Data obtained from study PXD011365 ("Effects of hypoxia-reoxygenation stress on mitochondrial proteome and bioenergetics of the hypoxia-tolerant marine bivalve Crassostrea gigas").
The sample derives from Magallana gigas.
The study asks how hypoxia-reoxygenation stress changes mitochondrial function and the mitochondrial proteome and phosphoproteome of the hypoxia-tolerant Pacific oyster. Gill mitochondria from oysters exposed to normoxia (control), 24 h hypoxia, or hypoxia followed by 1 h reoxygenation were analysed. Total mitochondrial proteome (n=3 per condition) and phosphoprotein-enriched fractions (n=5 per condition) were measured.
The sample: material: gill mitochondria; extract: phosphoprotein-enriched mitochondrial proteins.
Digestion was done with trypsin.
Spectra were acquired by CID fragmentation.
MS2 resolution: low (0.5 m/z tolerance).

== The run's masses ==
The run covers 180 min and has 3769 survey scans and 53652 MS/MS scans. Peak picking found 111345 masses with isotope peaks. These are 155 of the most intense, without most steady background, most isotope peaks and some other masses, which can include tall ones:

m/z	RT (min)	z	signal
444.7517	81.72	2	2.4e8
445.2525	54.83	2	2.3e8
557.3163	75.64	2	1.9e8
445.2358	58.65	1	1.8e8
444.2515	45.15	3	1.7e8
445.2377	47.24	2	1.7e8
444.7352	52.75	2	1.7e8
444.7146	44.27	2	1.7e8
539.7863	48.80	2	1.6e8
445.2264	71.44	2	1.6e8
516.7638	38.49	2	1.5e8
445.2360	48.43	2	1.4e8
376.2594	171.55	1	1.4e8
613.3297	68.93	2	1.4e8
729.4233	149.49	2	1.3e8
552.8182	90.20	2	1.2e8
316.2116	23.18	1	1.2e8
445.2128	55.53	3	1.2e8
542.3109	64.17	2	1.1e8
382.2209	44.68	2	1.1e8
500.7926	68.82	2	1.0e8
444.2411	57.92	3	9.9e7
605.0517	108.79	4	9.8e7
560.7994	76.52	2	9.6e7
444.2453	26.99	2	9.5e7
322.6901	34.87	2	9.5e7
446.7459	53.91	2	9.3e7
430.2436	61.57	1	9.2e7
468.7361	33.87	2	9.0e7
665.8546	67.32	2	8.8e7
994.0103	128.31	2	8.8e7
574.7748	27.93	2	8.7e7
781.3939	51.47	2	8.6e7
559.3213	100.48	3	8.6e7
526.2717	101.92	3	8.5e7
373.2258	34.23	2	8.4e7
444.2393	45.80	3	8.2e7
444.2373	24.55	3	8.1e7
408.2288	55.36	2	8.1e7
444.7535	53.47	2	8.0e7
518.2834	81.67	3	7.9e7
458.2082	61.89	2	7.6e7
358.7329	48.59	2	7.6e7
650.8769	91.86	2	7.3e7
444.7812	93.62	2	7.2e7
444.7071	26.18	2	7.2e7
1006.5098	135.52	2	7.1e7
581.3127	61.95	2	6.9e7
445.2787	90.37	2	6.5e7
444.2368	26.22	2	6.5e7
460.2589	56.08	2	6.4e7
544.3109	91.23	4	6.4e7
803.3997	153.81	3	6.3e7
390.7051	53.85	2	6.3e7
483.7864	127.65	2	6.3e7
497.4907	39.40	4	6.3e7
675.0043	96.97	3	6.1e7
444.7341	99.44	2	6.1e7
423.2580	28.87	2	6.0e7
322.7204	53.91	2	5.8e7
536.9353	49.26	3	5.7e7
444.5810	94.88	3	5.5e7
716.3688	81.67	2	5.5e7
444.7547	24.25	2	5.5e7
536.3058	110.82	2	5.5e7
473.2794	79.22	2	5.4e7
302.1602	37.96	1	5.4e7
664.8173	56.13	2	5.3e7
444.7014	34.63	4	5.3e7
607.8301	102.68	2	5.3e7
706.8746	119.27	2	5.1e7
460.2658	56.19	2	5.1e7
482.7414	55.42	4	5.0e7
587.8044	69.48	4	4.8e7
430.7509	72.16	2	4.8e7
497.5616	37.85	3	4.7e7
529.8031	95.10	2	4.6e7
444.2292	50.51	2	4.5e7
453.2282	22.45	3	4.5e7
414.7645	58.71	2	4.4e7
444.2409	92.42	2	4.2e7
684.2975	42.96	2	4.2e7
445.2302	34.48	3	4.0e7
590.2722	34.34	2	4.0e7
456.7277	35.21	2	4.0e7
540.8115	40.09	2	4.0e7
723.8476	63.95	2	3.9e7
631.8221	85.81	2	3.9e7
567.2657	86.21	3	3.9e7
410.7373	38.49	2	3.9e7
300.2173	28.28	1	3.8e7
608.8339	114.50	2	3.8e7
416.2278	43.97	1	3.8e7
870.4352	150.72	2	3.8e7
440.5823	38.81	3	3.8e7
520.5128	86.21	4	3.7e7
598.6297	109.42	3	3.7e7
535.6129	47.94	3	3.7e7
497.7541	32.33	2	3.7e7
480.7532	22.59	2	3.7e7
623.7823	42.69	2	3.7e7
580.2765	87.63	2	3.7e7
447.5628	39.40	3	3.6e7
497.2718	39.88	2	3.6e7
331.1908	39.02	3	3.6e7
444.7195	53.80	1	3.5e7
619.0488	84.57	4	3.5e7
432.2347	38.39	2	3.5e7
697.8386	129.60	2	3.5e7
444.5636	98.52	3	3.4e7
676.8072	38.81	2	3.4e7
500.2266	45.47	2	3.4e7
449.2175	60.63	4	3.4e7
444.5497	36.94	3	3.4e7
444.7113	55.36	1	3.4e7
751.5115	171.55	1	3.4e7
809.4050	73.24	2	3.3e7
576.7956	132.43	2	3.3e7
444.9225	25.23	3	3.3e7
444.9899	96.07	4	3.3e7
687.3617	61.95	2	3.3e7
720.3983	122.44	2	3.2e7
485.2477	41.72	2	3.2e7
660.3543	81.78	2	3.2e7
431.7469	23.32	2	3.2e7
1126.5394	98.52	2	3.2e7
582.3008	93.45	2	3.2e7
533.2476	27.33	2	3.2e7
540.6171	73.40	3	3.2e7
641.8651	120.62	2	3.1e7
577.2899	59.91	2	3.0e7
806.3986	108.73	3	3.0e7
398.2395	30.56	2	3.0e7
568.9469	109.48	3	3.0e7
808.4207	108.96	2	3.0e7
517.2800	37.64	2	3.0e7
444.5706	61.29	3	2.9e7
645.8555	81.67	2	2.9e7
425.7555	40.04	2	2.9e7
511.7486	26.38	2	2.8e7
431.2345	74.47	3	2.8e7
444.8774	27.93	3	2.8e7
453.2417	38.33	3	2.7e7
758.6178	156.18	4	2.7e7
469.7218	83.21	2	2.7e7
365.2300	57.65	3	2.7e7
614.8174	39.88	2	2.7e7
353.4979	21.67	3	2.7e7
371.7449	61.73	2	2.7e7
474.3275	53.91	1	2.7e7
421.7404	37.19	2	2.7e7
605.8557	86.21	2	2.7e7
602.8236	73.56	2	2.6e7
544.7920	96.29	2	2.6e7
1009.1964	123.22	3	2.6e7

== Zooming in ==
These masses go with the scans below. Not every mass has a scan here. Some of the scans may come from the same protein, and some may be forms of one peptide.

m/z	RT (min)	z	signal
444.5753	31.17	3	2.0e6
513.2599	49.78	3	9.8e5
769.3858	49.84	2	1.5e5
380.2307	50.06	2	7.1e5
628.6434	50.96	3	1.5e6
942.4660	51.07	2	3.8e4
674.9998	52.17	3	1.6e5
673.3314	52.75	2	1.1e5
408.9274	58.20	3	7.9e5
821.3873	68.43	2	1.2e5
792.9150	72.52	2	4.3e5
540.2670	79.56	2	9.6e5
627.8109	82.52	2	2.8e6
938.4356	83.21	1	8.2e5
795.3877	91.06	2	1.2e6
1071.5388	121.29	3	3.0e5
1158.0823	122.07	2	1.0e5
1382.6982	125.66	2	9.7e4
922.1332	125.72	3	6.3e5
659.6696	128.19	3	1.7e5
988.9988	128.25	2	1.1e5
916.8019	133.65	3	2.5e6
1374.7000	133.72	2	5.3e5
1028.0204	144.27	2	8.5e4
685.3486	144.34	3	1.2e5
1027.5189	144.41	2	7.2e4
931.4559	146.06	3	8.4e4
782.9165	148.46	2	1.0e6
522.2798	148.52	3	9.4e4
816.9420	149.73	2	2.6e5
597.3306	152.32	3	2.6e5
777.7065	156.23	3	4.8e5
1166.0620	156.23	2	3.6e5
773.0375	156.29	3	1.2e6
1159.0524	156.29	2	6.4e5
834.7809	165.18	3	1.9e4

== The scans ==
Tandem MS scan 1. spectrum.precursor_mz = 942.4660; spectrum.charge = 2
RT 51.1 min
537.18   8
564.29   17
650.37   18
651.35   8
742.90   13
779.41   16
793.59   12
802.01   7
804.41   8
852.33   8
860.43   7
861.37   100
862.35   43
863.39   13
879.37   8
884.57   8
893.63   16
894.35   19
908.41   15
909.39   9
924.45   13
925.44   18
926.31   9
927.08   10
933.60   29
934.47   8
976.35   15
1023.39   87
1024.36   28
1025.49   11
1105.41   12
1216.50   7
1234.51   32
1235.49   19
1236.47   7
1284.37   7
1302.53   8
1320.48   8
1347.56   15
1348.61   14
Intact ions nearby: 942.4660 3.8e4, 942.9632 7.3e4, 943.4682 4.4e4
Candidates:
- VAQTHLEEDPSIC[+71.0371]GSVK [70%]
Peaks accounted for: y(8) at 861.37, b(9) at 1023.39, y(8) isotope at 862.35, y(11) at 1234.51, p-H2O++ at 933.60, b(9) isotope at 1024.36, y(11) isotope at 1235.49, b(6) at 650.37, y(5) at 564.29, b(7) at 779.41, y(12) at 1347.56, b(8) at 908.41, y(9) at 976.35, y(12) isotope at 1348.61, y(13)++ at 742.90, y(14)++ at 793.59, y(10) at 1105.41, b(8) isotope at 909.39, b(12) at 1320.48, b(5) at 537.18, b(6) isotope at 651.35, b(12)-H2O at 1302.53, y(11)-H2O at 1216.50, b(16)-H2O++ at 860.43

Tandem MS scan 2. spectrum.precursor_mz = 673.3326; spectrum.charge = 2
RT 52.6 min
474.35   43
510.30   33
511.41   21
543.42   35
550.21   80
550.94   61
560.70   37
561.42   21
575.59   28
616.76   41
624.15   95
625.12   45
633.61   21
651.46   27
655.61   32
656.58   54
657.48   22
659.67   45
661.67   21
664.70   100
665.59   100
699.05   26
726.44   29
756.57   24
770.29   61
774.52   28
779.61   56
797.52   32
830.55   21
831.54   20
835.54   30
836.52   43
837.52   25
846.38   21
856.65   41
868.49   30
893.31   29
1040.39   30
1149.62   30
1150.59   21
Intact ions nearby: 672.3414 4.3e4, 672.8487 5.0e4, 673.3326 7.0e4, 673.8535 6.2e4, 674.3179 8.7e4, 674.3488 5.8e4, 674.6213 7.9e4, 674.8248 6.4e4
Candidates:
- GSELEEQVNNVK [60%]
Peaks accounted for: p-H2O++ at 664.70, y(4) at 474.35, y(7) at 830.55

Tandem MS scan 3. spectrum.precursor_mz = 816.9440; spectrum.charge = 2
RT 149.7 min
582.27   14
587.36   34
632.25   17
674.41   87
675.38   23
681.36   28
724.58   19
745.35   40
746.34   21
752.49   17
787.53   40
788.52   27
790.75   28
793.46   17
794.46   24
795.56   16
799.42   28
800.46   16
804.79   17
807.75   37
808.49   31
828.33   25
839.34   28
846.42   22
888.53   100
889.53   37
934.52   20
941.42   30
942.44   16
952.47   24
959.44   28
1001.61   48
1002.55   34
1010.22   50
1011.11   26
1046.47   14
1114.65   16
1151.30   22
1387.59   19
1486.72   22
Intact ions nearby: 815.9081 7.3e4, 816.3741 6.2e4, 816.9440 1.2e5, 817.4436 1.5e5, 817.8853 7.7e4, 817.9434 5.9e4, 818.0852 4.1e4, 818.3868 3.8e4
Candidates:
- MEEELLTLSDLIVK [99%]
Peaks accounted for: y(8) at 888.53, y(6) at 674.41, y(9) at 1001.61, y(7) at 787.53, b(6) at 745.35, y(8) isotope at 889.53, p-H2O++ at 807.75, y(9) isotope at 1002.55, y(5) at 587.36, b(8)-H2O at 941.42, b(8) at 959.44, y(7) isotope at 788.52, b(7)-H2O at 828.33, y(6) isotope at 675.38, b(13) at 1486.72, b(7) at 846.42, b(6) isotope at 746.34, b(12) at 1387.59, b(5) at 632.25, y(10) at 1114.65, b(8)-H2O isotope at 942.44, b(9) at 1046.47

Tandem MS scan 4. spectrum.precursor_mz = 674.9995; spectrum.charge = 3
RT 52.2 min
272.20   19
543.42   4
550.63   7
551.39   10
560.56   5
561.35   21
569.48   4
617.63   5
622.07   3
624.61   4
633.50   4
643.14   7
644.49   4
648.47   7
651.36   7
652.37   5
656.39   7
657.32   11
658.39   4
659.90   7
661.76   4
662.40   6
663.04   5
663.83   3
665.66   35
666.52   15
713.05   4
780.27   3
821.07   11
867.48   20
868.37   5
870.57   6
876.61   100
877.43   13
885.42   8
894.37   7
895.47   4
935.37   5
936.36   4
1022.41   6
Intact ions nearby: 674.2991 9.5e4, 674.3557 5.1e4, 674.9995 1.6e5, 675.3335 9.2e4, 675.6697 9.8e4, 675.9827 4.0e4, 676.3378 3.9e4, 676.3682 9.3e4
Candidates:
- SPVVSETGQPGVYHPTDPR [90%]
Peaks accounted for: b(17)++ at 876.61, y(2) at 272.20, y(15)++ at 821.07, b(13)++ at 651.36, y(12)++ at 662.40, y(16)++ at 870.57, y(13)++ at 713.05

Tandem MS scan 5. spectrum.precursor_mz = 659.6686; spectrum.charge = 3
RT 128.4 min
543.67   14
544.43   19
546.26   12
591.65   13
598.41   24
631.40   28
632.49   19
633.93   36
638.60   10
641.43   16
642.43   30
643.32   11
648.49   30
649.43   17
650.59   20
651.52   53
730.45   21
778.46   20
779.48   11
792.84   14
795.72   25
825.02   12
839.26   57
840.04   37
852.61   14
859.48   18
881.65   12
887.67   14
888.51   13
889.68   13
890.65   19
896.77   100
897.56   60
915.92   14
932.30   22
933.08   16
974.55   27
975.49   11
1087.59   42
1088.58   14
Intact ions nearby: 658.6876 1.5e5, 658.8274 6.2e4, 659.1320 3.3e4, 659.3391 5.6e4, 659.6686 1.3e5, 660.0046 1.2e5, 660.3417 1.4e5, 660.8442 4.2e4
Candidates:
- NTLNTEDVQALENFIQK [90%]
Peaks accounted for: y(5)-H2O at 631.40, b(14)++ at 795.72, y(16)++ at 932.30, y(6) at 778.46, b(16)++ at 915.92, y(14)++ at 825.02, y(15)++ at 881.65, y(9)++ at 546.26, y(6) isotope at 779.48

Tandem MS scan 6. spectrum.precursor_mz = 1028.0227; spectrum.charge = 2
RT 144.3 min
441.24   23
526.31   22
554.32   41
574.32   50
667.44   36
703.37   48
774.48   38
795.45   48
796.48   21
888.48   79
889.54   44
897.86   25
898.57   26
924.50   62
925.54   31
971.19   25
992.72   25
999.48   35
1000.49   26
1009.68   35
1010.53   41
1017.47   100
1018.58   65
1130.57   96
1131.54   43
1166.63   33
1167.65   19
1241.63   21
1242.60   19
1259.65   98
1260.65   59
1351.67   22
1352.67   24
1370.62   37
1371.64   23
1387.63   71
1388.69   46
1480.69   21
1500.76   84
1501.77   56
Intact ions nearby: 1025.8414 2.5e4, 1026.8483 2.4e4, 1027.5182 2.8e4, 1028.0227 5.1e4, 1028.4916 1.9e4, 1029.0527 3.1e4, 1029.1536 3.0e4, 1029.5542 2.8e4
Candidates:
- LPDEVLQEIENAEANELK at M+1 [99%]
Peaks accounted for: y(9) at 1017.47, y(11) at 1259.65, y(10) at 1130.57, y(13) at 1500.76, y(8) at 888.48, y(12) at 1387.63, b(8) at 924.50, y(11) isotope at 1260.65, y(13) isotope at 1501.77, y(5) at 574.32, b(7) at 795.45, y(6) at 703.37, y(12) isotope at 1388.69, y(8) isotope at 889.54, y(10) isotope at 1131.54, b(5) at 554.32, y(7) at 774.48, b(6) at 667.44, b(10) at 1166.63, b(8) isotope at 925.54, y(17)++ at 971.19, a(5) at 526.31, b(12) at 1351.67, y(11)-H2O at 1241.63, b(13) at 1480.69, b(7) isotope at 796.48, b(10) isotope at 1167.65

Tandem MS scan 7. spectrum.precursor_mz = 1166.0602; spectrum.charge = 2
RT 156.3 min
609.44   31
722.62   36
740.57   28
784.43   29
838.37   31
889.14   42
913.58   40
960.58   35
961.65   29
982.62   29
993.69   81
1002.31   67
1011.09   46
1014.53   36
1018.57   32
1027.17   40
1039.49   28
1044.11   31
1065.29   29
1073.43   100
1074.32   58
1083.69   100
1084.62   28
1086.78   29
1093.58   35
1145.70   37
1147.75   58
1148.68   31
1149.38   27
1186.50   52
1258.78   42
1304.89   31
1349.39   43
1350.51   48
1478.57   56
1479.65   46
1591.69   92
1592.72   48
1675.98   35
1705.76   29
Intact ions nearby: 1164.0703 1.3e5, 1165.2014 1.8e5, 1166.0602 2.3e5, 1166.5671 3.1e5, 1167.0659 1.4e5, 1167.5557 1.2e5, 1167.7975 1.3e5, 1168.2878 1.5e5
Candidates: no peptide assigned

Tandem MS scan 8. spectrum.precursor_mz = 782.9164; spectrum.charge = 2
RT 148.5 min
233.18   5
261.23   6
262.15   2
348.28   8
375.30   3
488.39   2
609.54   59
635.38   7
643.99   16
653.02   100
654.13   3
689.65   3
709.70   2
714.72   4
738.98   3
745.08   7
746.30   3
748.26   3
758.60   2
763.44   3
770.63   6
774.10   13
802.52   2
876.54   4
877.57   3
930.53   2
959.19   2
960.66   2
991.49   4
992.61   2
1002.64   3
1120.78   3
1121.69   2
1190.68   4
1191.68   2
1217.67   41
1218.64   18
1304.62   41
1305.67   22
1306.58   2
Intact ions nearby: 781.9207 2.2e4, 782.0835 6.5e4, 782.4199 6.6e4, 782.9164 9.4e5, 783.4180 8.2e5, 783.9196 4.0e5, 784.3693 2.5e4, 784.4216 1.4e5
Candidates:
- FISPEDLQFLLDK [99%]
Peaks accounted for: y(11)++ at 653.02, y(10)++ at 609.54, y(11) at 1304.62, y(10) at 1217.67, y(11) isotope at 1305.67, y(10) isotope at 1218.64, y(11)-H2O++ at 643.99, p-H2O++ at 774.10, b(3) at 348.28, y(5) at 635.38, b(2) at 261.23, a(2) at 233.18, y(8) at 991.49, b(10) at 1190.68, y(7) at 876.54, y(6) at 763.44, y(3) at 375.30, b(7) at 802.52, b(10) isotope at 1191.68, b(8) at 930.53, y(4) at 488.39, y(8) isotope at 992.61, y(2) at 262.15

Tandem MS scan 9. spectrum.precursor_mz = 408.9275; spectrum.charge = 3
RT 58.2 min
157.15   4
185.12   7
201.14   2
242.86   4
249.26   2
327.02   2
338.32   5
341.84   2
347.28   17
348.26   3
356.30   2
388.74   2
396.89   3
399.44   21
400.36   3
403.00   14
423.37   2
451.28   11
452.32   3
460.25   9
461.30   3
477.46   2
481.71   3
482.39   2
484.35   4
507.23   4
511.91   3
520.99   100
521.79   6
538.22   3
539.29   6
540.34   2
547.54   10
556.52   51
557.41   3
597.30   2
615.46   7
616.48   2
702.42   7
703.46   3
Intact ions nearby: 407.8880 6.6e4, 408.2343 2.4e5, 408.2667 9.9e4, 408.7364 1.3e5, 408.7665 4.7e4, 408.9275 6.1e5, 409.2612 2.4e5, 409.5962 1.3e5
Candidates:
- LASEVIKPLVR [90%]
Peaks accounted for: y(9)++ at 520.99, y(10)++ at 556.52, p-H2O+++ at 403.00, y(10)-H2O++ at 547.54, b(2) at 185.12, y(4) at 484.35, y(8)++ at 477.46

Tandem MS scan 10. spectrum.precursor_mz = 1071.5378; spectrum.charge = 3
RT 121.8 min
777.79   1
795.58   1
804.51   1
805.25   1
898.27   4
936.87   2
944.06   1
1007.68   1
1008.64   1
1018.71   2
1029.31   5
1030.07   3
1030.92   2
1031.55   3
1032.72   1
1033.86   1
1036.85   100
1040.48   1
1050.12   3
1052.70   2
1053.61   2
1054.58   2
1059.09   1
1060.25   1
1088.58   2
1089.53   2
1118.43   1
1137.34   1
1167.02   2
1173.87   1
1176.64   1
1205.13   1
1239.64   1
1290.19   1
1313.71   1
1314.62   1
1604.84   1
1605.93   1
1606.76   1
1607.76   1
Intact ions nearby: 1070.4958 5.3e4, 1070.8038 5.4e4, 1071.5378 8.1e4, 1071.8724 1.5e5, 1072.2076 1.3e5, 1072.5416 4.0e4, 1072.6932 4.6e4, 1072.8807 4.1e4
Candidates: no reliable match

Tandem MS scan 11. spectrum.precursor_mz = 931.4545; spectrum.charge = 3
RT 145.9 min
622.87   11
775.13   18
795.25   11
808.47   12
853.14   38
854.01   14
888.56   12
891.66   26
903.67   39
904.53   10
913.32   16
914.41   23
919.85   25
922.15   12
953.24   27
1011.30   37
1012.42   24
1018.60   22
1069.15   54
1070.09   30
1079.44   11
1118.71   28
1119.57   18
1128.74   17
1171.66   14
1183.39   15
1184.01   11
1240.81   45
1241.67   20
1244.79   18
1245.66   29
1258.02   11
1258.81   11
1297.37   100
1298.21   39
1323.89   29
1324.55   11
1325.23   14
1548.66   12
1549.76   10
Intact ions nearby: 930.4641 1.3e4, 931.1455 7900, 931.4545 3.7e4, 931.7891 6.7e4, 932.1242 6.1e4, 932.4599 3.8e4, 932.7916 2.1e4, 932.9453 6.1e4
Candidates:
- AQLDEVTMVTRPVDLLSEEEQMMK [99%]
Peaks accounted for: y(22)++ at 1297.37, y(18)++ at 1069.15, y(21)++ at 1240.81, y(15)++ at 903.67, y(14)++ at 853.14, y(8) at 1011.30, b(23)++ at 1323.89, y(19)++ at 1118.71, y(16)++ at 953.24, b(16)++ at 891.66, y(8) isotope at 1012.42, y(17)++ at 1018.60, y(13)++ at 775.13, b(11) at 1244.79, b(20)++ at 1128.74, y(20)++ at 1183.39, y(13) at 1548.66, b(8) at 888.56, y(6) at 795.25, b(22)++ at 1258.02, b(11)++ at 622.87, y(13) isotope at 1549.76

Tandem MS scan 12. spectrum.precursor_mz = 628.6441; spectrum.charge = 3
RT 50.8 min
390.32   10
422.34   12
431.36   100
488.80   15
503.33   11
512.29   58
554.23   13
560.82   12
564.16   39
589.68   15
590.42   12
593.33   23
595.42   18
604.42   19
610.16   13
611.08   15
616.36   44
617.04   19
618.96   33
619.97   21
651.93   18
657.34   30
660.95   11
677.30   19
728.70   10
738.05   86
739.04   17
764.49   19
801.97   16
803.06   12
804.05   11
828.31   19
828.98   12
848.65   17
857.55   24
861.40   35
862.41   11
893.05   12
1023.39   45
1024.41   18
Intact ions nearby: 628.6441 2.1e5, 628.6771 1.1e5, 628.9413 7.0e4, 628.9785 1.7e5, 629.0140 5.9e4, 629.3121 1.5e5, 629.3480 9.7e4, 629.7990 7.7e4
Candidates:
- VAQTHLEEDPSIC[+71.0371]GSVK [70%]
Peaks accounted for: y(8)++ at 431.36, b(9)++ at 512.29, b(9) at 1023.39, y(5) at 564.16, y(8) at 861.40, y(15)++ at 857.55, b(11)++ at 604.42, y(6) at 677.30, y(7) at 764.49, b(9) isotope at 1024.41, b(12)-H2O++ at 651.93, y(9)++ at 488.80, y(16)++ at 893.05, b(10)++ at 560.82, y(8)-H2O++ at 422.34, y(8) isotope at 862.41, b(9)-H2O++ at 503.33, b(12)++ at 660.95, b(7)++ or y(4) at 390.32

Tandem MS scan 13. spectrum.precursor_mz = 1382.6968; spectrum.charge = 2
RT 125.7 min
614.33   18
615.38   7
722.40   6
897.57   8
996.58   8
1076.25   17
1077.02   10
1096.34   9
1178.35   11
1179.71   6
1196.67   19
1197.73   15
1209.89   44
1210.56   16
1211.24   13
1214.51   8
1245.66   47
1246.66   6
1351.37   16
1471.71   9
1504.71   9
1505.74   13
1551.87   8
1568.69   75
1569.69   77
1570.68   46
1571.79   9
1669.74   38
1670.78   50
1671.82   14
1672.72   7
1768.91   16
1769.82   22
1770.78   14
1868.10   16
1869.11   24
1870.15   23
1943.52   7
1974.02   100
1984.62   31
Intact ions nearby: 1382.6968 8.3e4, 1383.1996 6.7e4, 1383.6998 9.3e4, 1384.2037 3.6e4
Candidates:
- FQAPAVPSVVVTPGAEYTDIELTGM[+15.9949]R [90%]
Peaks accounted for: y(14) isotope at 1569.69, y(14) at 1568.69, y(23)++ at 1209.89, y(15) at 1669.74, b(12) at 1196.67, b(6) at 614.33, y(20)++ at 1076.25, y(17) at 1868.10, y(16) at 1768.91, b(12) isotope at 1197.73, y(13) at 1471.71, y(10) at 1214.51, b(9) at 897.57, b(10) at 996.58, b(6) isotope at 615.38, y(6) at 722.40, b(12)-NH3 at 1179.71

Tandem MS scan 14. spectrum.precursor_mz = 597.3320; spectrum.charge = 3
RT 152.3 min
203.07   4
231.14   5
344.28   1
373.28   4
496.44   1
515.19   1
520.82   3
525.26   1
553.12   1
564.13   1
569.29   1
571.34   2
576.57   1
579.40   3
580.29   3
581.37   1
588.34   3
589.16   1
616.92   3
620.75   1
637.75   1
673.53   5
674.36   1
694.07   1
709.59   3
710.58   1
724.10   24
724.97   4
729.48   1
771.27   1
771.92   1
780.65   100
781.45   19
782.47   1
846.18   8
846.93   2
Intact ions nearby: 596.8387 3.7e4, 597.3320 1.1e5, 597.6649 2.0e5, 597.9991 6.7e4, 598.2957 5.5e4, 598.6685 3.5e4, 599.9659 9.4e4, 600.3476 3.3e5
Candidates:
- VMITLQLFDKIDPEK [99%]
Peaks accounted for: y(13)++ at 780.65, y(12)++ at 724.10, y(14)++ at 846.18, b(2) at 231.14, y(11)++ at 673.53, a(2) at 203.07, y(3) at 373.28, b(12)++ at 709.59, y(13)+++ at 520.82, y(10)++ at 616.92

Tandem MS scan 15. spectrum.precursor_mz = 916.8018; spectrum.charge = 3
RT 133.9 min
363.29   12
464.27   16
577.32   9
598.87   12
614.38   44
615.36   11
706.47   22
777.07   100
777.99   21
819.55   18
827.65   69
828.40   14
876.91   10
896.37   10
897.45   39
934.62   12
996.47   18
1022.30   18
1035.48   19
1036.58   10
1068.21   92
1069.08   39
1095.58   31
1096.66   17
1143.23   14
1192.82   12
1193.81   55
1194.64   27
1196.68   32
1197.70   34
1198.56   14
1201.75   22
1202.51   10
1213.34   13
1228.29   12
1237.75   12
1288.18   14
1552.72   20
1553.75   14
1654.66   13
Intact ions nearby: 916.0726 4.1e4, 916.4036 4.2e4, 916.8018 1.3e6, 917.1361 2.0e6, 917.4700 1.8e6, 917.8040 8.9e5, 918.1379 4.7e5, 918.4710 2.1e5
Relative to scan 13, this peptide measures about 16.00 Da lighter. Recurring here: scan 13's b(6), b(9), b(10) and b(12). Shifted by that mass, divided by the ion's charge: scan 13's y(6) to 706.47, y(10) to 1198.56, y(14) to 1552.72, y(20)++ to 1068.21, y(23)++ to 1201.75.
Candidates:
- FQAPAVPSVVVTPGAEYTDIELTGMR [99%]
Peaks accounted for: y(14)++ at 777.07, y(20)++ at 1068.21, y(15)++ at 827.65, b(23)++ at 1193.81, b(6) at 614.38, b(9) at 897.45, b(12) at 1196.68, b(11) at 1095.58, y(6) at 706.47, y(23)++ at 1201.75, y(14) at 1552.72, y(9) at 1035.48, b(10) at 996.47, y(7) at 819.55, b(20)++ at 1022.30, b(11) isotope at 1096.66, y(4) at 464.27, y(10) at 1198.56, b(22)++ at 1143.23, y(14) isotope at 1553.75, b(24)-H2O++ at 1213.34, y(8) at 934.62, y(3) at 363.29, b(12)++ at 598.87, y(23)-H2O++ at 1192.82, y(24)-H2O++ at 1228.29, b(6) isotope at 615.36, y(16)++ at 876.91, y(9) isotope at 1036.58, y(5) at 577.32

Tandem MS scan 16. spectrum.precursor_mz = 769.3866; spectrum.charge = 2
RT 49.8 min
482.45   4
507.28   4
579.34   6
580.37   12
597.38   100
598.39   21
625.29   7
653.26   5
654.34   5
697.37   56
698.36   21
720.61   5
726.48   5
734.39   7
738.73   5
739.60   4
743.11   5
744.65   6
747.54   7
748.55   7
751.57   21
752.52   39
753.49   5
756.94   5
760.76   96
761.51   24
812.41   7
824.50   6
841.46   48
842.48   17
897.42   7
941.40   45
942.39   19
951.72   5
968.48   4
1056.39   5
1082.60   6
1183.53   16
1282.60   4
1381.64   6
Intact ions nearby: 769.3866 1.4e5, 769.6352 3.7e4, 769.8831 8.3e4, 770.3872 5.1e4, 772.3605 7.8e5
Candidates:
- RLIVDEDSNTGYR [90%]
Peaks accounted for: b(5) at 597.38, p-H2O++ at 760.76, y(6) at 697.37, b(7) at 841.46, y(8) at 941.40, y(6) isotope at 698.36, b(5) isotope at 598.39, y(8) isotope at 942.39, b(7) isotope at 842.48, b(11)-NH3 at 1183.53, b(5)-NH3 at 580.37, y(7) at 812.41, y(12) at 1381.64, b(7)-NH3 at 824.50, b(5)-H2O at 579.34, y(9) at 1056.39, b(6) at 726.48, b(4) at 482.45

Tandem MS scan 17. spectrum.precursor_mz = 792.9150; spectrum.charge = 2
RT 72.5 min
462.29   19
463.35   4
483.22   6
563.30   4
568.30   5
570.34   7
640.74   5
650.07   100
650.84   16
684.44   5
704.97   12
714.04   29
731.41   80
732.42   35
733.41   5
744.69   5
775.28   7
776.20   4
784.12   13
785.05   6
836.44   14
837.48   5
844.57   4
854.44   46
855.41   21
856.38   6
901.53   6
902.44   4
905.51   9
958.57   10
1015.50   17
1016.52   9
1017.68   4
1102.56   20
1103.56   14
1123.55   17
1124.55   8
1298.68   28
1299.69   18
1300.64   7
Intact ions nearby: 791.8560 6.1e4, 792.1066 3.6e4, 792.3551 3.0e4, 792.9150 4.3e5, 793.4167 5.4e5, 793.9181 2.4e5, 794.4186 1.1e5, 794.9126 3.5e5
Candidates:
- SAQPVSGGGIPATPFAK [90%]
Peaks accounted for: y(14)++ at 650.07, y(7) at 731.41, b(10) at 854.44, y(7) isotope at 732.42, y(15)++ at 714.04, y(14) at 1298.68, b(10) isotope at 855.41, y(12) at 1102.56, y(4) at 462.29, y(14) isotope at 1299.69, b(13) at 1123.55, y(11) at 1015.50, y(12) isotope at 1103.56, b(10)-H2O at 836.44, p-H2O++ at 784.12, y(15)-H2O++ at 704.97, y(10) at 958.57, y(11) isotope at 1016.52, b(13) isotope at 1124.55, b(6) at 570.34, y(9) at 901.53, b(5) at 483.22, b(8) at 684.44, y(4) isotope at 463.35, y(9) isotope at 902.44, y(5) at 563.30, y(8) at 844.57

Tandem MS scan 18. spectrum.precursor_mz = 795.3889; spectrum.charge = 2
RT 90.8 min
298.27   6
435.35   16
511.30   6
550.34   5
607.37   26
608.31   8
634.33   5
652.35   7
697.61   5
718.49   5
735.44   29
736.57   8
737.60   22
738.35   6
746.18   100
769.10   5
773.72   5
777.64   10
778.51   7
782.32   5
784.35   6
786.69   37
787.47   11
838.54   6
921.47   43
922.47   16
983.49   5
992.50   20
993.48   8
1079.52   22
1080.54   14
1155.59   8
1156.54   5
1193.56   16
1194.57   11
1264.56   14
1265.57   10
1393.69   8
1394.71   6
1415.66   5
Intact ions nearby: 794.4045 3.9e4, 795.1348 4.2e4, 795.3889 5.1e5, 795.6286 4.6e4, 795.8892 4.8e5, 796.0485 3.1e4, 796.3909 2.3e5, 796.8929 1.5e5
Candidates:
- VPEANSAWQGDFIR [99%]
Peaks accounted for: y(13)++ at 746.18, y(7) at 921.47, p-H2O++ at 786.69, y(6) at 735.44, y(5) at 607.37, y(9) at 1079.52, y(8) at 992.50, y(10) at 1193.56, y(7) isotope at 922.47, y(3) at 435.35, y(9) isotope at 1080.54, y(11) at 1264.56, y(10) isotope at 1194.57, y(11) isotope at 1265.57, y(8) isotope at 993.48, y(6) isotope at 736.57, b(11) at 1155.59, y(12) at 1393.69, y(5) isotope at 608.31, b(7)-NH3 at 652.35, a(3) at 298.27, y(12) isotope at 1394.71, b(8)-NH3 at 838.54, b(5) at 511.30, b(11) isotope at 1156.54, y(6)-NH3 at 718.49, b(9) at 983.49, y(4) at 550.34, y(12)++ at 697.61, b(13) at 1415.66

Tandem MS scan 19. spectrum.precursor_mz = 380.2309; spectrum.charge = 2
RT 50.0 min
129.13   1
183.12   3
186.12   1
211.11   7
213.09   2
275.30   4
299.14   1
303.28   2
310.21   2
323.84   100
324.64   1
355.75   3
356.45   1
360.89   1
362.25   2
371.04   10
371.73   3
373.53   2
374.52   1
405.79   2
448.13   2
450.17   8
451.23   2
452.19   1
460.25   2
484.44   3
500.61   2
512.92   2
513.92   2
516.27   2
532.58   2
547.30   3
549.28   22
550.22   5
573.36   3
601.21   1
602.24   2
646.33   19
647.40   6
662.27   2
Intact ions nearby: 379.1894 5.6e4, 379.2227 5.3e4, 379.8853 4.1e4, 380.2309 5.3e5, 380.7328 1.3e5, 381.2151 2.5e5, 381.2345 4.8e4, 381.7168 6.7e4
Candidates: not identified

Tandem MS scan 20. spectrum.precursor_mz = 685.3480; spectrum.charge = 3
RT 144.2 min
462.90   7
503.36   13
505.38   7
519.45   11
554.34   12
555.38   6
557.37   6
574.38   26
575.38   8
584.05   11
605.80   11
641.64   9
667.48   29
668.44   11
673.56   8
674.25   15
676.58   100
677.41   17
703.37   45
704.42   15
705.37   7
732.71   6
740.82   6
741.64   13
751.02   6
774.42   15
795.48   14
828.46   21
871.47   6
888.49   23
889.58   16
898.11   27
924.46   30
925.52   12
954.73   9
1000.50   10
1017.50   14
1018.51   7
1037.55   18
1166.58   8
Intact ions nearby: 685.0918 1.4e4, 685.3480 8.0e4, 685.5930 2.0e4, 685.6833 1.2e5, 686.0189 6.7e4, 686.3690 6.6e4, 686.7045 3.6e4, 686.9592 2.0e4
Candidates:
- LPDEVLQEIENAEANELK [99%]
Peaks accounted for: b(12)++ at 676.58, y(6) at 703.37, b(8) at 924.46, b(6) or b(12)-H2O++ at 667.48, b(16)++ at 898.11, y(5) at 574.38, y(8) at 888.49, b(9) at 1037.55, y(8) isotope at 889.58, y(7) at 774.42, y(6) isotope at 704.42, y(9) at 1017.50, b(7) at 795.48, y(4) at 503.36, b(8) isotope at 925.52, b(5) at 554.34, b(10)++ at 584.05, b(9)++ at 519.45, y(9)-NH3 at 1000.50, b(17)++ at 954.73, y(5) isotope at 575.38, b(10) at 1166.58, b(8)++ at 462.90, y(9) isotope at 1018.51, b(13)++ at 740.82, y(13)++ at 751.02, y(8)-NH3 at 871.47

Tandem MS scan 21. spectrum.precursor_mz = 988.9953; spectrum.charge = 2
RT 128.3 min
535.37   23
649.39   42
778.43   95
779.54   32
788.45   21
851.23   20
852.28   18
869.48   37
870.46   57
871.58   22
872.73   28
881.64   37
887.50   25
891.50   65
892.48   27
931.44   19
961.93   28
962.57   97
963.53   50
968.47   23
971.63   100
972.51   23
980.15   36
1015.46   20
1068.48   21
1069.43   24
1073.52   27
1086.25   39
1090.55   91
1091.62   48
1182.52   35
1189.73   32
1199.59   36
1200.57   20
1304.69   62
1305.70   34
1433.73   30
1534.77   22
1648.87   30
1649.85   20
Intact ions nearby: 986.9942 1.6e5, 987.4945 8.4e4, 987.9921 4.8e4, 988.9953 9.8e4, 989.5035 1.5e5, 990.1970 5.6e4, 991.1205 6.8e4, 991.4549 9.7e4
Candidates:
- NTLNTEDVQALENFIQK [99%]
Peaks accounted for: y(8) at 962.57, y(6) at 778.43, y(9) at 1090.55, y(7) at 891.50, y(11) at 1304.69, y(8) isotope at 963.53, y(9) isotope at 1091.62, y(5) at 649.39, y(15)++ at 881.64, b(11) at 1199.59, p-H2O++ at 980.15, b(11)-NH3 at 1182.52, y(11) isotope at 1305.70, y(10) at 1189.73, y(6) isotope at 779.54, y(14) at 1648.87, y(12) at 1433.73, y(9)-NH3 at 1073.52, y(7) isotope at 892.48, b(8) at 887.50, b(10)-NH3 at 1069.43, y(4) at 535.37, y(13) at 1534.77, b(10)-H2O at 1068.48, b(7) at 788.45, b(11) isotope at 1200.57, b(9) at 1015.46, y(14) isotope at 1649.85

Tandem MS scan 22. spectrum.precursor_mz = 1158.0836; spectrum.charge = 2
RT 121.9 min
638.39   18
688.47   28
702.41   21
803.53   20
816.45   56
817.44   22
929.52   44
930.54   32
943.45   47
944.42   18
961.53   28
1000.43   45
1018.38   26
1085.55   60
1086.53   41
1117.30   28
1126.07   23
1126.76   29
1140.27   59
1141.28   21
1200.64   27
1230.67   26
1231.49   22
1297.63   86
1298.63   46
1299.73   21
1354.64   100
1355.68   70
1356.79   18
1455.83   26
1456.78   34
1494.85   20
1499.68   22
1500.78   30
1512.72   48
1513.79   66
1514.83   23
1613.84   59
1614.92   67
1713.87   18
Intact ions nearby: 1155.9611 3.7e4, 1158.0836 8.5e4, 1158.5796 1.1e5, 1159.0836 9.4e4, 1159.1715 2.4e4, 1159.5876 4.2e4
Candidates:
- GVDLAM[+15.9949]VTGTGPN[+0.9840]GVIQADDVLR [98%]
Peaks accounted for: y(13) at 1354.64, y(12) at 1297.63, y(13) isotope at 1355.68, y(16) isotope at 1614.92, y(10) at 1085.55, y(16) at 1613.84, y(7) at 816.45, y(15) at 1512.72, b(10)-H2O at 943.45, y(12) isotope at 1298.63, b(11)-H2O at 1000.43, y(8) at 929.52, y(10) isotope at 1086.53, y(8) isotope at 930.54, y(6) at 688.47, b(10) at 961.53, y(11) at 1200.64, b(11) at 1018.38, b(13) at 1230.67, y(14) at 1455.83, y(7) isotope at 817.44, b(13) isotope at 1231.49, b(16) at 1499.68, b(7) at 702.41, b(8) at 803.53, y(15)-H2O at 1494.85, b(10)-H2O isotope at 944.42

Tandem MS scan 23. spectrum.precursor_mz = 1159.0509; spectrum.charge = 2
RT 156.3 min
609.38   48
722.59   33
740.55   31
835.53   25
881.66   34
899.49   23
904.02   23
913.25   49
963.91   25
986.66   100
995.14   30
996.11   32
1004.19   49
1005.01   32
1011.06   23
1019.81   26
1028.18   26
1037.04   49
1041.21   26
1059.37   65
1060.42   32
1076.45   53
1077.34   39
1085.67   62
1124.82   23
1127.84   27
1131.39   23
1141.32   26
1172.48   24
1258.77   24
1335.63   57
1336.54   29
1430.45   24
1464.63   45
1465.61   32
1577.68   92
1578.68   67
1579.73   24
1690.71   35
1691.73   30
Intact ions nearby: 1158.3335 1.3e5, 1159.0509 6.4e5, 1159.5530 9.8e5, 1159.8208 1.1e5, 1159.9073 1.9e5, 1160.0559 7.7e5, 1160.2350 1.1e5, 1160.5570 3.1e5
Candidates:
- LMTPALIIEYIC[+57.0215]DKEDTYE [99%]
Peaks accounted for: y(16)++ at 986.66, y(12) at 1577.68, y(12) isotope at 1578.68, y(8) at 1059.37, b(18)++ at 1085.67, y(10) at 1335.63, y(17)++ at 1037.04, b(17)++ at 1004.19, b(6)-H2O at 609.38, y(11) at 1464.63, y(13) at 1690.71, b(7)-H2O at 722.59, y(8) isotope at 1060.42, y(11) isotope at 1465.61, b(7) at 740.55, y(13) isotope at 1691.73, y(10) isotope at 1336.54, b(10)-H2O at 1127.84, y(17)-H2O++ at 1028.18, b(8)-H2O at 835.53, y(9) at 1172.48, b(11) at 1258.77, y(7) at 899.49

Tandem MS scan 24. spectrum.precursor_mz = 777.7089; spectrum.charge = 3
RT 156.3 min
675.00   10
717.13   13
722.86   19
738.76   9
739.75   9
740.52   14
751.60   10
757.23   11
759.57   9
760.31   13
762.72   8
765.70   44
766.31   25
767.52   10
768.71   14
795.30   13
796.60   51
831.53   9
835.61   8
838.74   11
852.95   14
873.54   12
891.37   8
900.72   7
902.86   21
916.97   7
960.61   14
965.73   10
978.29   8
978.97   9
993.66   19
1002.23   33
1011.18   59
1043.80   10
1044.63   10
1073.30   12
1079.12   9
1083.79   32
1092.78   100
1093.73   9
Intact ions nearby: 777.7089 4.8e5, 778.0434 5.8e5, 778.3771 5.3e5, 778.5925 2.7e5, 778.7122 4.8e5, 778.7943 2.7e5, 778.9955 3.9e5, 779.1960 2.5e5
Against scan 23, the neutral mass is about 14.02 Da heavier. Shared peaks include that scan's b(7). Shifted by that mass, divided by the ion's charge: that scan's b(17)++ to 1011.18, b(18)++ to 1092.78, y(8) to 1073.30, y(16)++ to 993.66.
Candidates:
- LMTPALIIEYIC[+71.0371]DKEDTYE [60%]
Peaks accounted for: b(18)++ at 1092.78, b(17)++ at 1011.18, y(12)++ at 796.60, b(13)-H2O++ at 765.70, b(17)-H2O++ at 1002.23, b(18)-H2O++ at 1083.79, y(16)++ at 993.66, b(7) at 740.52, b(16)++ at 960.61, y(13)++ at 852.95, b(12)++ at 717.13, y(8) at 1073.30, b(14)++ at 838.74, b(8)-H2O at 835.61

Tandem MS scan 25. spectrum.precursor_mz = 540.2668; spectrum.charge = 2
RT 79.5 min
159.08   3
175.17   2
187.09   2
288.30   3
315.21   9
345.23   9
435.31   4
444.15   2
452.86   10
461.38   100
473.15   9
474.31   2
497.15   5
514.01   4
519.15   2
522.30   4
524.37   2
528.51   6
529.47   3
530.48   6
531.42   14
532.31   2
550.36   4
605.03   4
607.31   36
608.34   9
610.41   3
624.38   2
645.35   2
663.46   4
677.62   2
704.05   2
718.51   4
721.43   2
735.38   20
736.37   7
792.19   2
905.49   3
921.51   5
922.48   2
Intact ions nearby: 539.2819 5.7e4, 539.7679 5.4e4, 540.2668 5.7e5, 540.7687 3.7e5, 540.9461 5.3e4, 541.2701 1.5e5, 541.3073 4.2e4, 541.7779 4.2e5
Relative to scan 18, the neutral mass is about 510.24 Da lighter. Shared peaks include that scan's y(3), y(4), y(5), y(6) and y(7). Shifted by that mass: scan 18's b(9) to 473.15 (b(4) here), b(11) to 645.35 (b(6) here), b(13) to 905.49 (b(8) here).
Candidates:
- SAWQGDFIR [99%]
Peaks accounted for: y(7)++ at 461.38, y(5) at 607.31, y(6) at 735.38, p-H2O++ at 531.42, b(3) at 345.23, y(5) isotope at 608.34, b(4) at 473.15, y(6) isotope at 736.37, y(7) at 921.51, y(6)-NH3 at 718.51, y(3) at 435.31, y(4) at 550.36, b(8) at 905.49, y(2) at 288.30, y(7) isotope at 922.48, y(1) at 175.17, b(6) at 645.35, b(4) isotope at 474.31

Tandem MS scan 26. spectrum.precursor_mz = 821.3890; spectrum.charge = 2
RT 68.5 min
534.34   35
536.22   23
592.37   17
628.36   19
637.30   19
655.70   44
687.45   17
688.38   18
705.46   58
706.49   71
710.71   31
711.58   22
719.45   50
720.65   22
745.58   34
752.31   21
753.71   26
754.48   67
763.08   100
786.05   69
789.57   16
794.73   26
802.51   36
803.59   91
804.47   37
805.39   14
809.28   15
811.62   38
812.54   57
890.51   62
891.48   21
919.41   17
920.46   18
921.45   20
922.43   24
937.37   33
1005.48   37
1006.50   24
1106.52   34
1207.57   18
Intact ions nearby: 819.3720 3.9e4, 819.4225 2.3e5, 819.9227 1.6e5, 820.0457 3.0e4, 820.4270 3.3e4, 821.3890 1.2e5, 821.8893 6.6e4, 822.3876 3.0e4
Candidates:
- VHLNQLNADTTDDSV [99%]
Peaks accounted for: b(14)++ or y(14)-H2O++ at 763.08, b(8) at 890.51, b(6) at 705.46, p-H2O++ at 812.54, b(13)++ at 719.45, b(9) at 1005.48, b(10) at 1106.52, y(9) at 937.37, b(9) isotope at 1006.50, y(5) at 536.22, y(7) at 752.31, b(8) isotope at 891.48, y(6) at 637.30, b(11) at 1207.57, b(6)-NH3 at 688.38, y(9)-H2O at 919.41, b(5) at 592.37, b(6)-H2O at 687.45

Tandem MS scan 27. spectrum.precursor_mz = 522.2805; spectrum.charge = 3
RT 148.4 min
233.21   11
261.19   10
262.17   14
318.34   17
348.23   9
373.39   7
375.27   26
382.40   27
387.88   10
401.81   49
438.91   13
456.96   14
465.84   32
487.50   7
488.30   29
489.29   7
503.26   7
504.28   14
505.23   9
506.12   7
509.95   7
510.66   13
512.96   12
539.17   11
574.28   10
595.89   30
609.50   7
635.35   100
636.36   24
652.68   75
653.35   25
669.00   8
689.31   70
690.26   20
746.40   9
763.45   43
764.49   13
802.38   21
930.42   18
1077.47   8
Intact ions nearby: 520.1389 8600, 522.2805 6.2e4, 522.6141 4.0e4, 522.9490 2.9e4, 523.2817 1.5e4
Same neutral mass as scan 8, in a different charge state and at about the same time. Recurring here: scan 8's b(7), b(8), y(2), y(3), y(4), y(5), y(6) and y(10)++.
Candidates:
- FISPEDLQFLLDK [99%]
Peaks accounted for: y(5) at 635.35, b(11)++ or y(11)++ at 652.68, b(6) at 689.31, b(7)++ at 401.81, y(6) at 763.45, b(8)++ at 465.84, b(10)++ at 595.89, y(4) at 488.30, y(6)++ at 382.40, y(3) at 375.27, y(5) isotope at 636.36, b(7) at 802.38, b(6) isotope at 690.26, b(8) at 930.42, y(5)++ at 318.34, y(2) at 262.17, b(8)-H2O++ at 456.96, y(7)++ at 438.91, y(6) isotope at 764.49, b(9)++ at 539.17, a(2) at 233.21, b(2) at 261.19, b(5) at 574.28, b(3) at 348.23, y(6)-NH3 at 746.40, b(9) at 1077.47, y(8)-H2O++ at 487.50, y(6)-H2O++ at 373.39, y(10)++ at 609.50, y(4) isotope at 489.29

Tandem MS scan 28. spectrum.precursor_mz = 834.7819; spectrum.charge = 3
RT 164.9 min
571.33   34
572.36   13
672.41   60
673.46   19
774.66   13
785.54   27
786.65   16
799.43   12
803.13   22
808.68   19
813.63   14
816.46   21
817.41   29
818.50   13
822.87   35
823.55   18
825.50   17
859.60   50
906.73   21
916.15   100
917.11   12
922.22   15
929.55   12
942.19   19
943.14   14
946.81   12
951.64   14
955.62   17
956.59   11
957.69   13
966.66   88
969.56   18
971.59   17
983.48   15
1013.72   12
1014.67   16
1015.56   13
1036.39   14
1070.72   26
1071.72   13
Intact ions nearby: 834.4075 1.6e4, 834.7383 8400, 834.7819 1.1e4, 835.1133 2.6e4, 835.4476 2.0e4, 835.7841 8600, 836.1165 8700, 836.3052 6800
Candidates:
- QYNSVDVNVAVATDAGLITPIVSR [60%]
Peaks accounted for: b(18)++ at 916.15, b(19)++ at 966.66, y(6) at 672.41, b(17)++ at 859.60, y(5) at 571.33, y(7) at 785.54, b(16)++ at 803.13, y(6) isotope at 673.46, y(9) at 955.62, y(7) isotope at 786.65, y(5) isotope at 572.36, b(15)++ at 774.66, y(9) isotope at 956.59

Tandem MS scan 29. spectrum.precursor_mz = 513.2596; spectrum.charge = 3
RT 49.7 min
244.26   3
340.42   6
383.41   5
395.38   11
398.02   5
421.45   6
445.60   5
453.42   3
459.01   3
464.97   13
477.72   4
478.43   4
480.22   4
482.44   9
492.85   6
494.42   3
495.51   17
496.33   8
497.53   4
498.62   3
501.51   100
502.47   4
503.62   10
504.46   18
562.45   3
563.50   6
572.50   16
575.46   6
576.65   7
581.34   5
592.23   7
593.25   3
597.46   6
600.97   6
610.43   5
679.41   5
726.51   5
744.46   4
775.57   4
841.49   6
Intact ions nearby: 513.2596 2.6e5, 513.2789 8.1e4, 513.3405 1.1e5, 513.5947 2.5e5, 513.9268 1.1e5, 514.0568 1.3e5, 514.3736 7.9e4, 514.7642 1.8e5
The same neutral mass as scan 16, in a different charge state and at about the same time. The peaks in common include that scan's b(4), b(5), b(6) and b(7).
Candidates:
- RLIVDEDSNTGYR [99%]
Peaks accounted for: b(10)++ at 572.50, b(8)++ at 464.97, y(3) at 395.38, b(4) at 482.44, b(5) at 597.46, b(7)++ at 421.45, b(7) at 841.49, b(11)++ at 600.97, b(3) at 383.41, y(6)-H2O at 679.41, b(6) at 726.51, y(5) at 610.43

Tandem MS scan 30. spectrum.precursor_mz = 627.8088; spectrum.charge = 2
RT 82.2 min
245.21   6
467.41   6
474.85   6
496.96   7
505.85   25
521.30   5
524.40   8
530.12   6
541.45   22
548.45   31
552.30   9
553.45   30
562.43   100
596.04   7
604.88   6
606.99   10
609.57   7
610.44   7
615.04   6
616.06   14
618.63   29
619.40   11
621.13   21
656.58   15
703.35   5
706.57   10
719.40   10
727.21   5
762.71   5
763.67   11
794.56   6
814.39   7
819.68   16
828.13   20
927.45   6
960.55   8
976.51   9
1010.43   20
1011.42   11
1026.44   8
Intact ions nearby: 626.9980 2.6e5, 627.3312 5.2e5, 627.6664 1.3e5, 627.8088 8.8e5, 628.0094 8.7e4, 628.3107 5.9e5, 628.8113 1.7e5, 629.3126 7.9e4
Candidates:
- FM[+15.9949]EKPETMLL [65%]
- FMEKPETM[+15.9949]LL [20%]
The doubt is over which residue is modified.
Peaks accounted for under the best match: b(9)++ at 562.43, b(9)-H2O++ at 553.45, p-H2O++ at 618.63, b(8)++ at 505.85, b(8) at 1010.43, b(8) isotope at 1011.42, b(4) at 552.30, a(4) at 524.40, y(8) at 960.55, y(7)-NH3 at 814.39, y(2) at 245.21, y(6) at 703.35

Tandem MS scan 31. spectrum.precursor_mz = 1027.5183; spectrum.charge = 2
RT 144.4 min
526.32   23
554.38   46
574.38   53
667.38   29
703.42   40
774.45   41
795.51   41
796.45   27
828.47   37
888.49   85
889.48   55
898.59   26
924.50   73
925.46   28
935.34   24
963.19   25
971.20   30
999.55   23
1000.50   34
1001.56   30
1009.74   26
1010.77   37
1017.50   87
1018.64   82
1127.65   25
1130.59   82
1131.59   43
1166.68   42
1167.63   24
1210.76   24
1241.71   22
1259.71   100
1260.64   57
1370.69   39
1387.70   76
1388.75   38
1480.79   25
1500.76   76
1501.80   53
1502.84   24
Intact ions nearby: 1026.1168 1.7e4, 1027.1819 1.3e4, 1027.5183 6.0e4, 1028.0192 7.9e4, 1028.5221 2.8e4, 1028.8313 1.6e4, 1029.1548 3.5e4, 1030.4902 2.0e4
Same neutral mass as scan 20, in a different charge state and at about the same time. Recurring here: scan 20's b(7), b(8), b(10), y(5), y(6), y(7), y(8) and y(9).
Candidates:
- LPDEVLQEIENAEANELK [99%]
Peaks accounted for: y(11) at 1259.71, y(9) at 1017.50, y(8) at 888.49, y(10) at 1130.59, y(12) at 1387.70, y(13) at 1500.76, b(8) at 924.50, y(11) isotope at 1260.64, y(8) isotope at 889.48, y(5) at 574.38, y(13) isotope at 1501.80, b(5) at 554.38, y(10) isotope at 1131.59, b(10) at 1166.68, b(7) at 795.51, y(7) at 774.45, y(6) at 703.42, y(12) isotope at 1388.75, y(17)++ at 971.20, b(6) at 667.38, b(8) isotope at 925.46, b(7) isotope at 796.45, b(13) at 1480.79, b(10) isotope at 1167.63, y(9)-H2O at 999.55, a(5) at 526.32, y(11)-H2O at 1241.71

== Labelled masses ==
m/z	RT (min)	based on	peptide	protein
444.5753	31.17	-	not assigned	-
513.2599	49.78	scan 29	RLIVDEDSNTGYR	Acetyltransferase component of pyruvate dehydrogenase complex (A0A8W8MV80)
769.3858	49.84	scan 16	RLIVDEDSNTGYR	Acetyltransferase component of pyruvate dehydrogenase complex (A0A8W8MV80)
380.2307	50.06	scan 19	not assigned	-
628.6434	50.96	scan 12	VAQTHLEEDPSIC[+71.0371]GSVK (uncertain)	Ubiquinone biosynthesis O-methyltransferase, mitochondrial (A0A8W8JA11), if the peptide is right
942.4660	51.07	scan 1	VAQTHLEEDPSIC[+71.0371]GSVK (uncertain)	Ubiquinone biosynthesis O-methyltransferase, mitochondrial (A0A8W8JA11), if the peptide is right
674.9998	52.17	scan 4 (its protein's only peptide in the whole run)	SPVVSETGQPGVYHPTDPR	Uncharacterized protein (A0A8W8K6X8) (rests on one peptide)
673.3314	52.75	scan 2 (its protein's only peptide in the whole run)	GSELEEQVNNVK (uncertain)	RAS and EF-hand domain-containing protein (K1Q866), if the peptide is right (rests on one peptide)
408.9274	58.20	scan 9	LASEVIKPLVR	Short/branched chain specific acyl-CoA dehydrogenase, mitochondrial (A0A8W8ING9)
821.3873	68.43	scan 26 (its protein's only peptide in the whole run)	VHLNQLNADTTDDSV	LFRF-amide receptor (A0A2S1TXR1) (rests on one peptide)
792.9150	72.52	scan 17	SAQPVSGGGIPATPFAK	Acetyltransferase component of pyruvate dehydrogenase complex (A0A8W8MV80)
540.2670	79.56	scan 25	SAWQGDFIR	Acetyltransferase component of pyruvate dehydrogenase complex (A0A8W8MV80)
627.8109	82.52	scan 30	FM[+15.9949]EKPETMLL (site uncertain)	Acetyltransferase component of pyruvate dehydrogenase complex (A0A8W8MV80)
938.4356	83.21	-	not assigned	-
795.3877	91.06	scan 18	VPEANSAWQGDFIR	Acetyltransferase component of pyruvate dehydrogenase complex (A0A8W8MV80)
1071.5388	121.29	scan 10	not assigned	-
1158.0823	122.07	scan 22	GVDLAM[+15.9949]VTGTGPN[+0.9840]GVIQADDVLR	Acetyltransferase component of pyruvate dehydrogenase complex (A0A8W8MV80)
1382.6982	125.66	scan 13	FQAPAVPSVVVTPGAEYTDIELTGM[+15.9949]R	Acetyltransferase component of pyruvate dehydrogenase complex (A0A8W8MV80)
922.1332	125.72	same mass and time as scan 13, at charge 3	FQAPAVPSVVVTPGAEYTDIELTGM[+15.9949]R	Acetyltransferase component of pyruvate dehydrogenase complex (A0A8W8MV80)
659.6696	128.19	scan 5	NTLNTEDVQALENFIQK	Mitochondria-eating protein (A0A8W8KU60)
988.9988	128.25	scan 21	NTLNTEDVQALENFIQK	Mitochondria-eating protein (A0A8W8KU60)
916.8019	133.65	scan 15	FQAPAVPSVVVTPGAEYTDIELTGMR	Acetyltransferase component of pyruvate dehydrogenase complex (A0A8W8MV80)
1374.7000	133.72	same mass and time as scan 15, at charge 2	FQAPAVPSVVVTPGAEYTDIELTGMR	Acetyltransferase component of pyruvate dehydrogenase complex (A0A8W8MV80)
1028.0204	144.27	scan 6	LPDEVLQEIENAEANELK at M+1	Mitochondria-eating protein (A0A8W8KU60)
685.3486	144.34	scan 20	LPDEVLQEIENAEANELK	Mitochondria-eating protein (A0A8W8KU60)
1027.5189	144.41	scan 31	LPDEVLQEIENAEANELK	Mitochondria-eating protein (A0A8W8KU60)
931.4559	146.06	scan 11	AQLDEVTMVTRPVDLLSEEEQMMK	Short/branched chain specific acyl-CoA dehydrogenase, mitochondrial (A0A8W8ING9)
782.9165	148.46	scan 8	FISPEDLQFLLDK	Ubiquinone biosynthesis O-methyltransferase, mitochondrial (A0A8W8JA11)
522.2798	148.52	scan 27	FISPEDLQFLLDK	Ubiquinone biosynthesis O-methyltransferase, mitochondrial (A0A8W8JA11)
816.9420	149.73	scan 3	MEEELLTLSDLIVK	Prolyl 4-hydroxylase subunit alpha-1 (A0A8W8L411)
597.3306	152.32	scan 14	VMITLQLFDKIDPEK	Acyl carrier protein (A0A8W8J9R2)
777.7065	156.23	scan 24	LMTPALIIEYIC[+71.0371]DKEDTYE (uncertain)	Acyl carrier protein (A0A8W8J9R2), if the peptide is right
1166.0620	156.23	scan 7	not assigned	-
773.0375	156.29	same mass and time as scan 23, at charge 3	LMTPALIIEYIC[+57.0215]DKEDTYE	Acyl carrier protein (A0A8W8J9R2)
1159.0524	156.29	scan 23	LMTPALIIEYIC[+57.0215]DKEDTYE	Acyl carrier protein (A0A8W8J9R2)
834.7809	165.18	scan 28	QYNSVDVNVAVATDAGLITPIVSR (uncertain)	Acetyltransferase component of pyruvate dehydrogenase complex (A0A8W8MV80), if the peptide is right

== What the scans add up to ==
- Scans 5, 6, 20, 21 and 31: 2 peptides of Mitochondria-eating protein (A0A8W8KU60, Magallana gigas). These scans cover residues 54-70 and 243-260 of its 433 residues.
- Scans 9 and 11: 2 peptides of Short/branched chain specific acyl-CoA dehydrogenase, mitochondrial (A0A8W8ING9, Magallana gigas). These scans cover residues 48-71 and 77-87 of its 442 residues.
- Scans 13, 15, 16, 17, 18, 22, 25, 29 and 30: 7 peptides of Acetyltransferase component of pyruvate dehydrogenase complex (A0A8W8MV80, Magallana gigas). These scans cover residues 251-267, 274-322, 385-398, 490-502 and 533-542 of its 542 residues. Scan 28 may belong here too.
- Scans 14 and 23: 2 peptides of Acyl carrier protein (A0A8W8J9R2, Magallana gigas). These scans cover residues 131-145 and 186-204 of its 204 residues. Scan 24 may belong here too.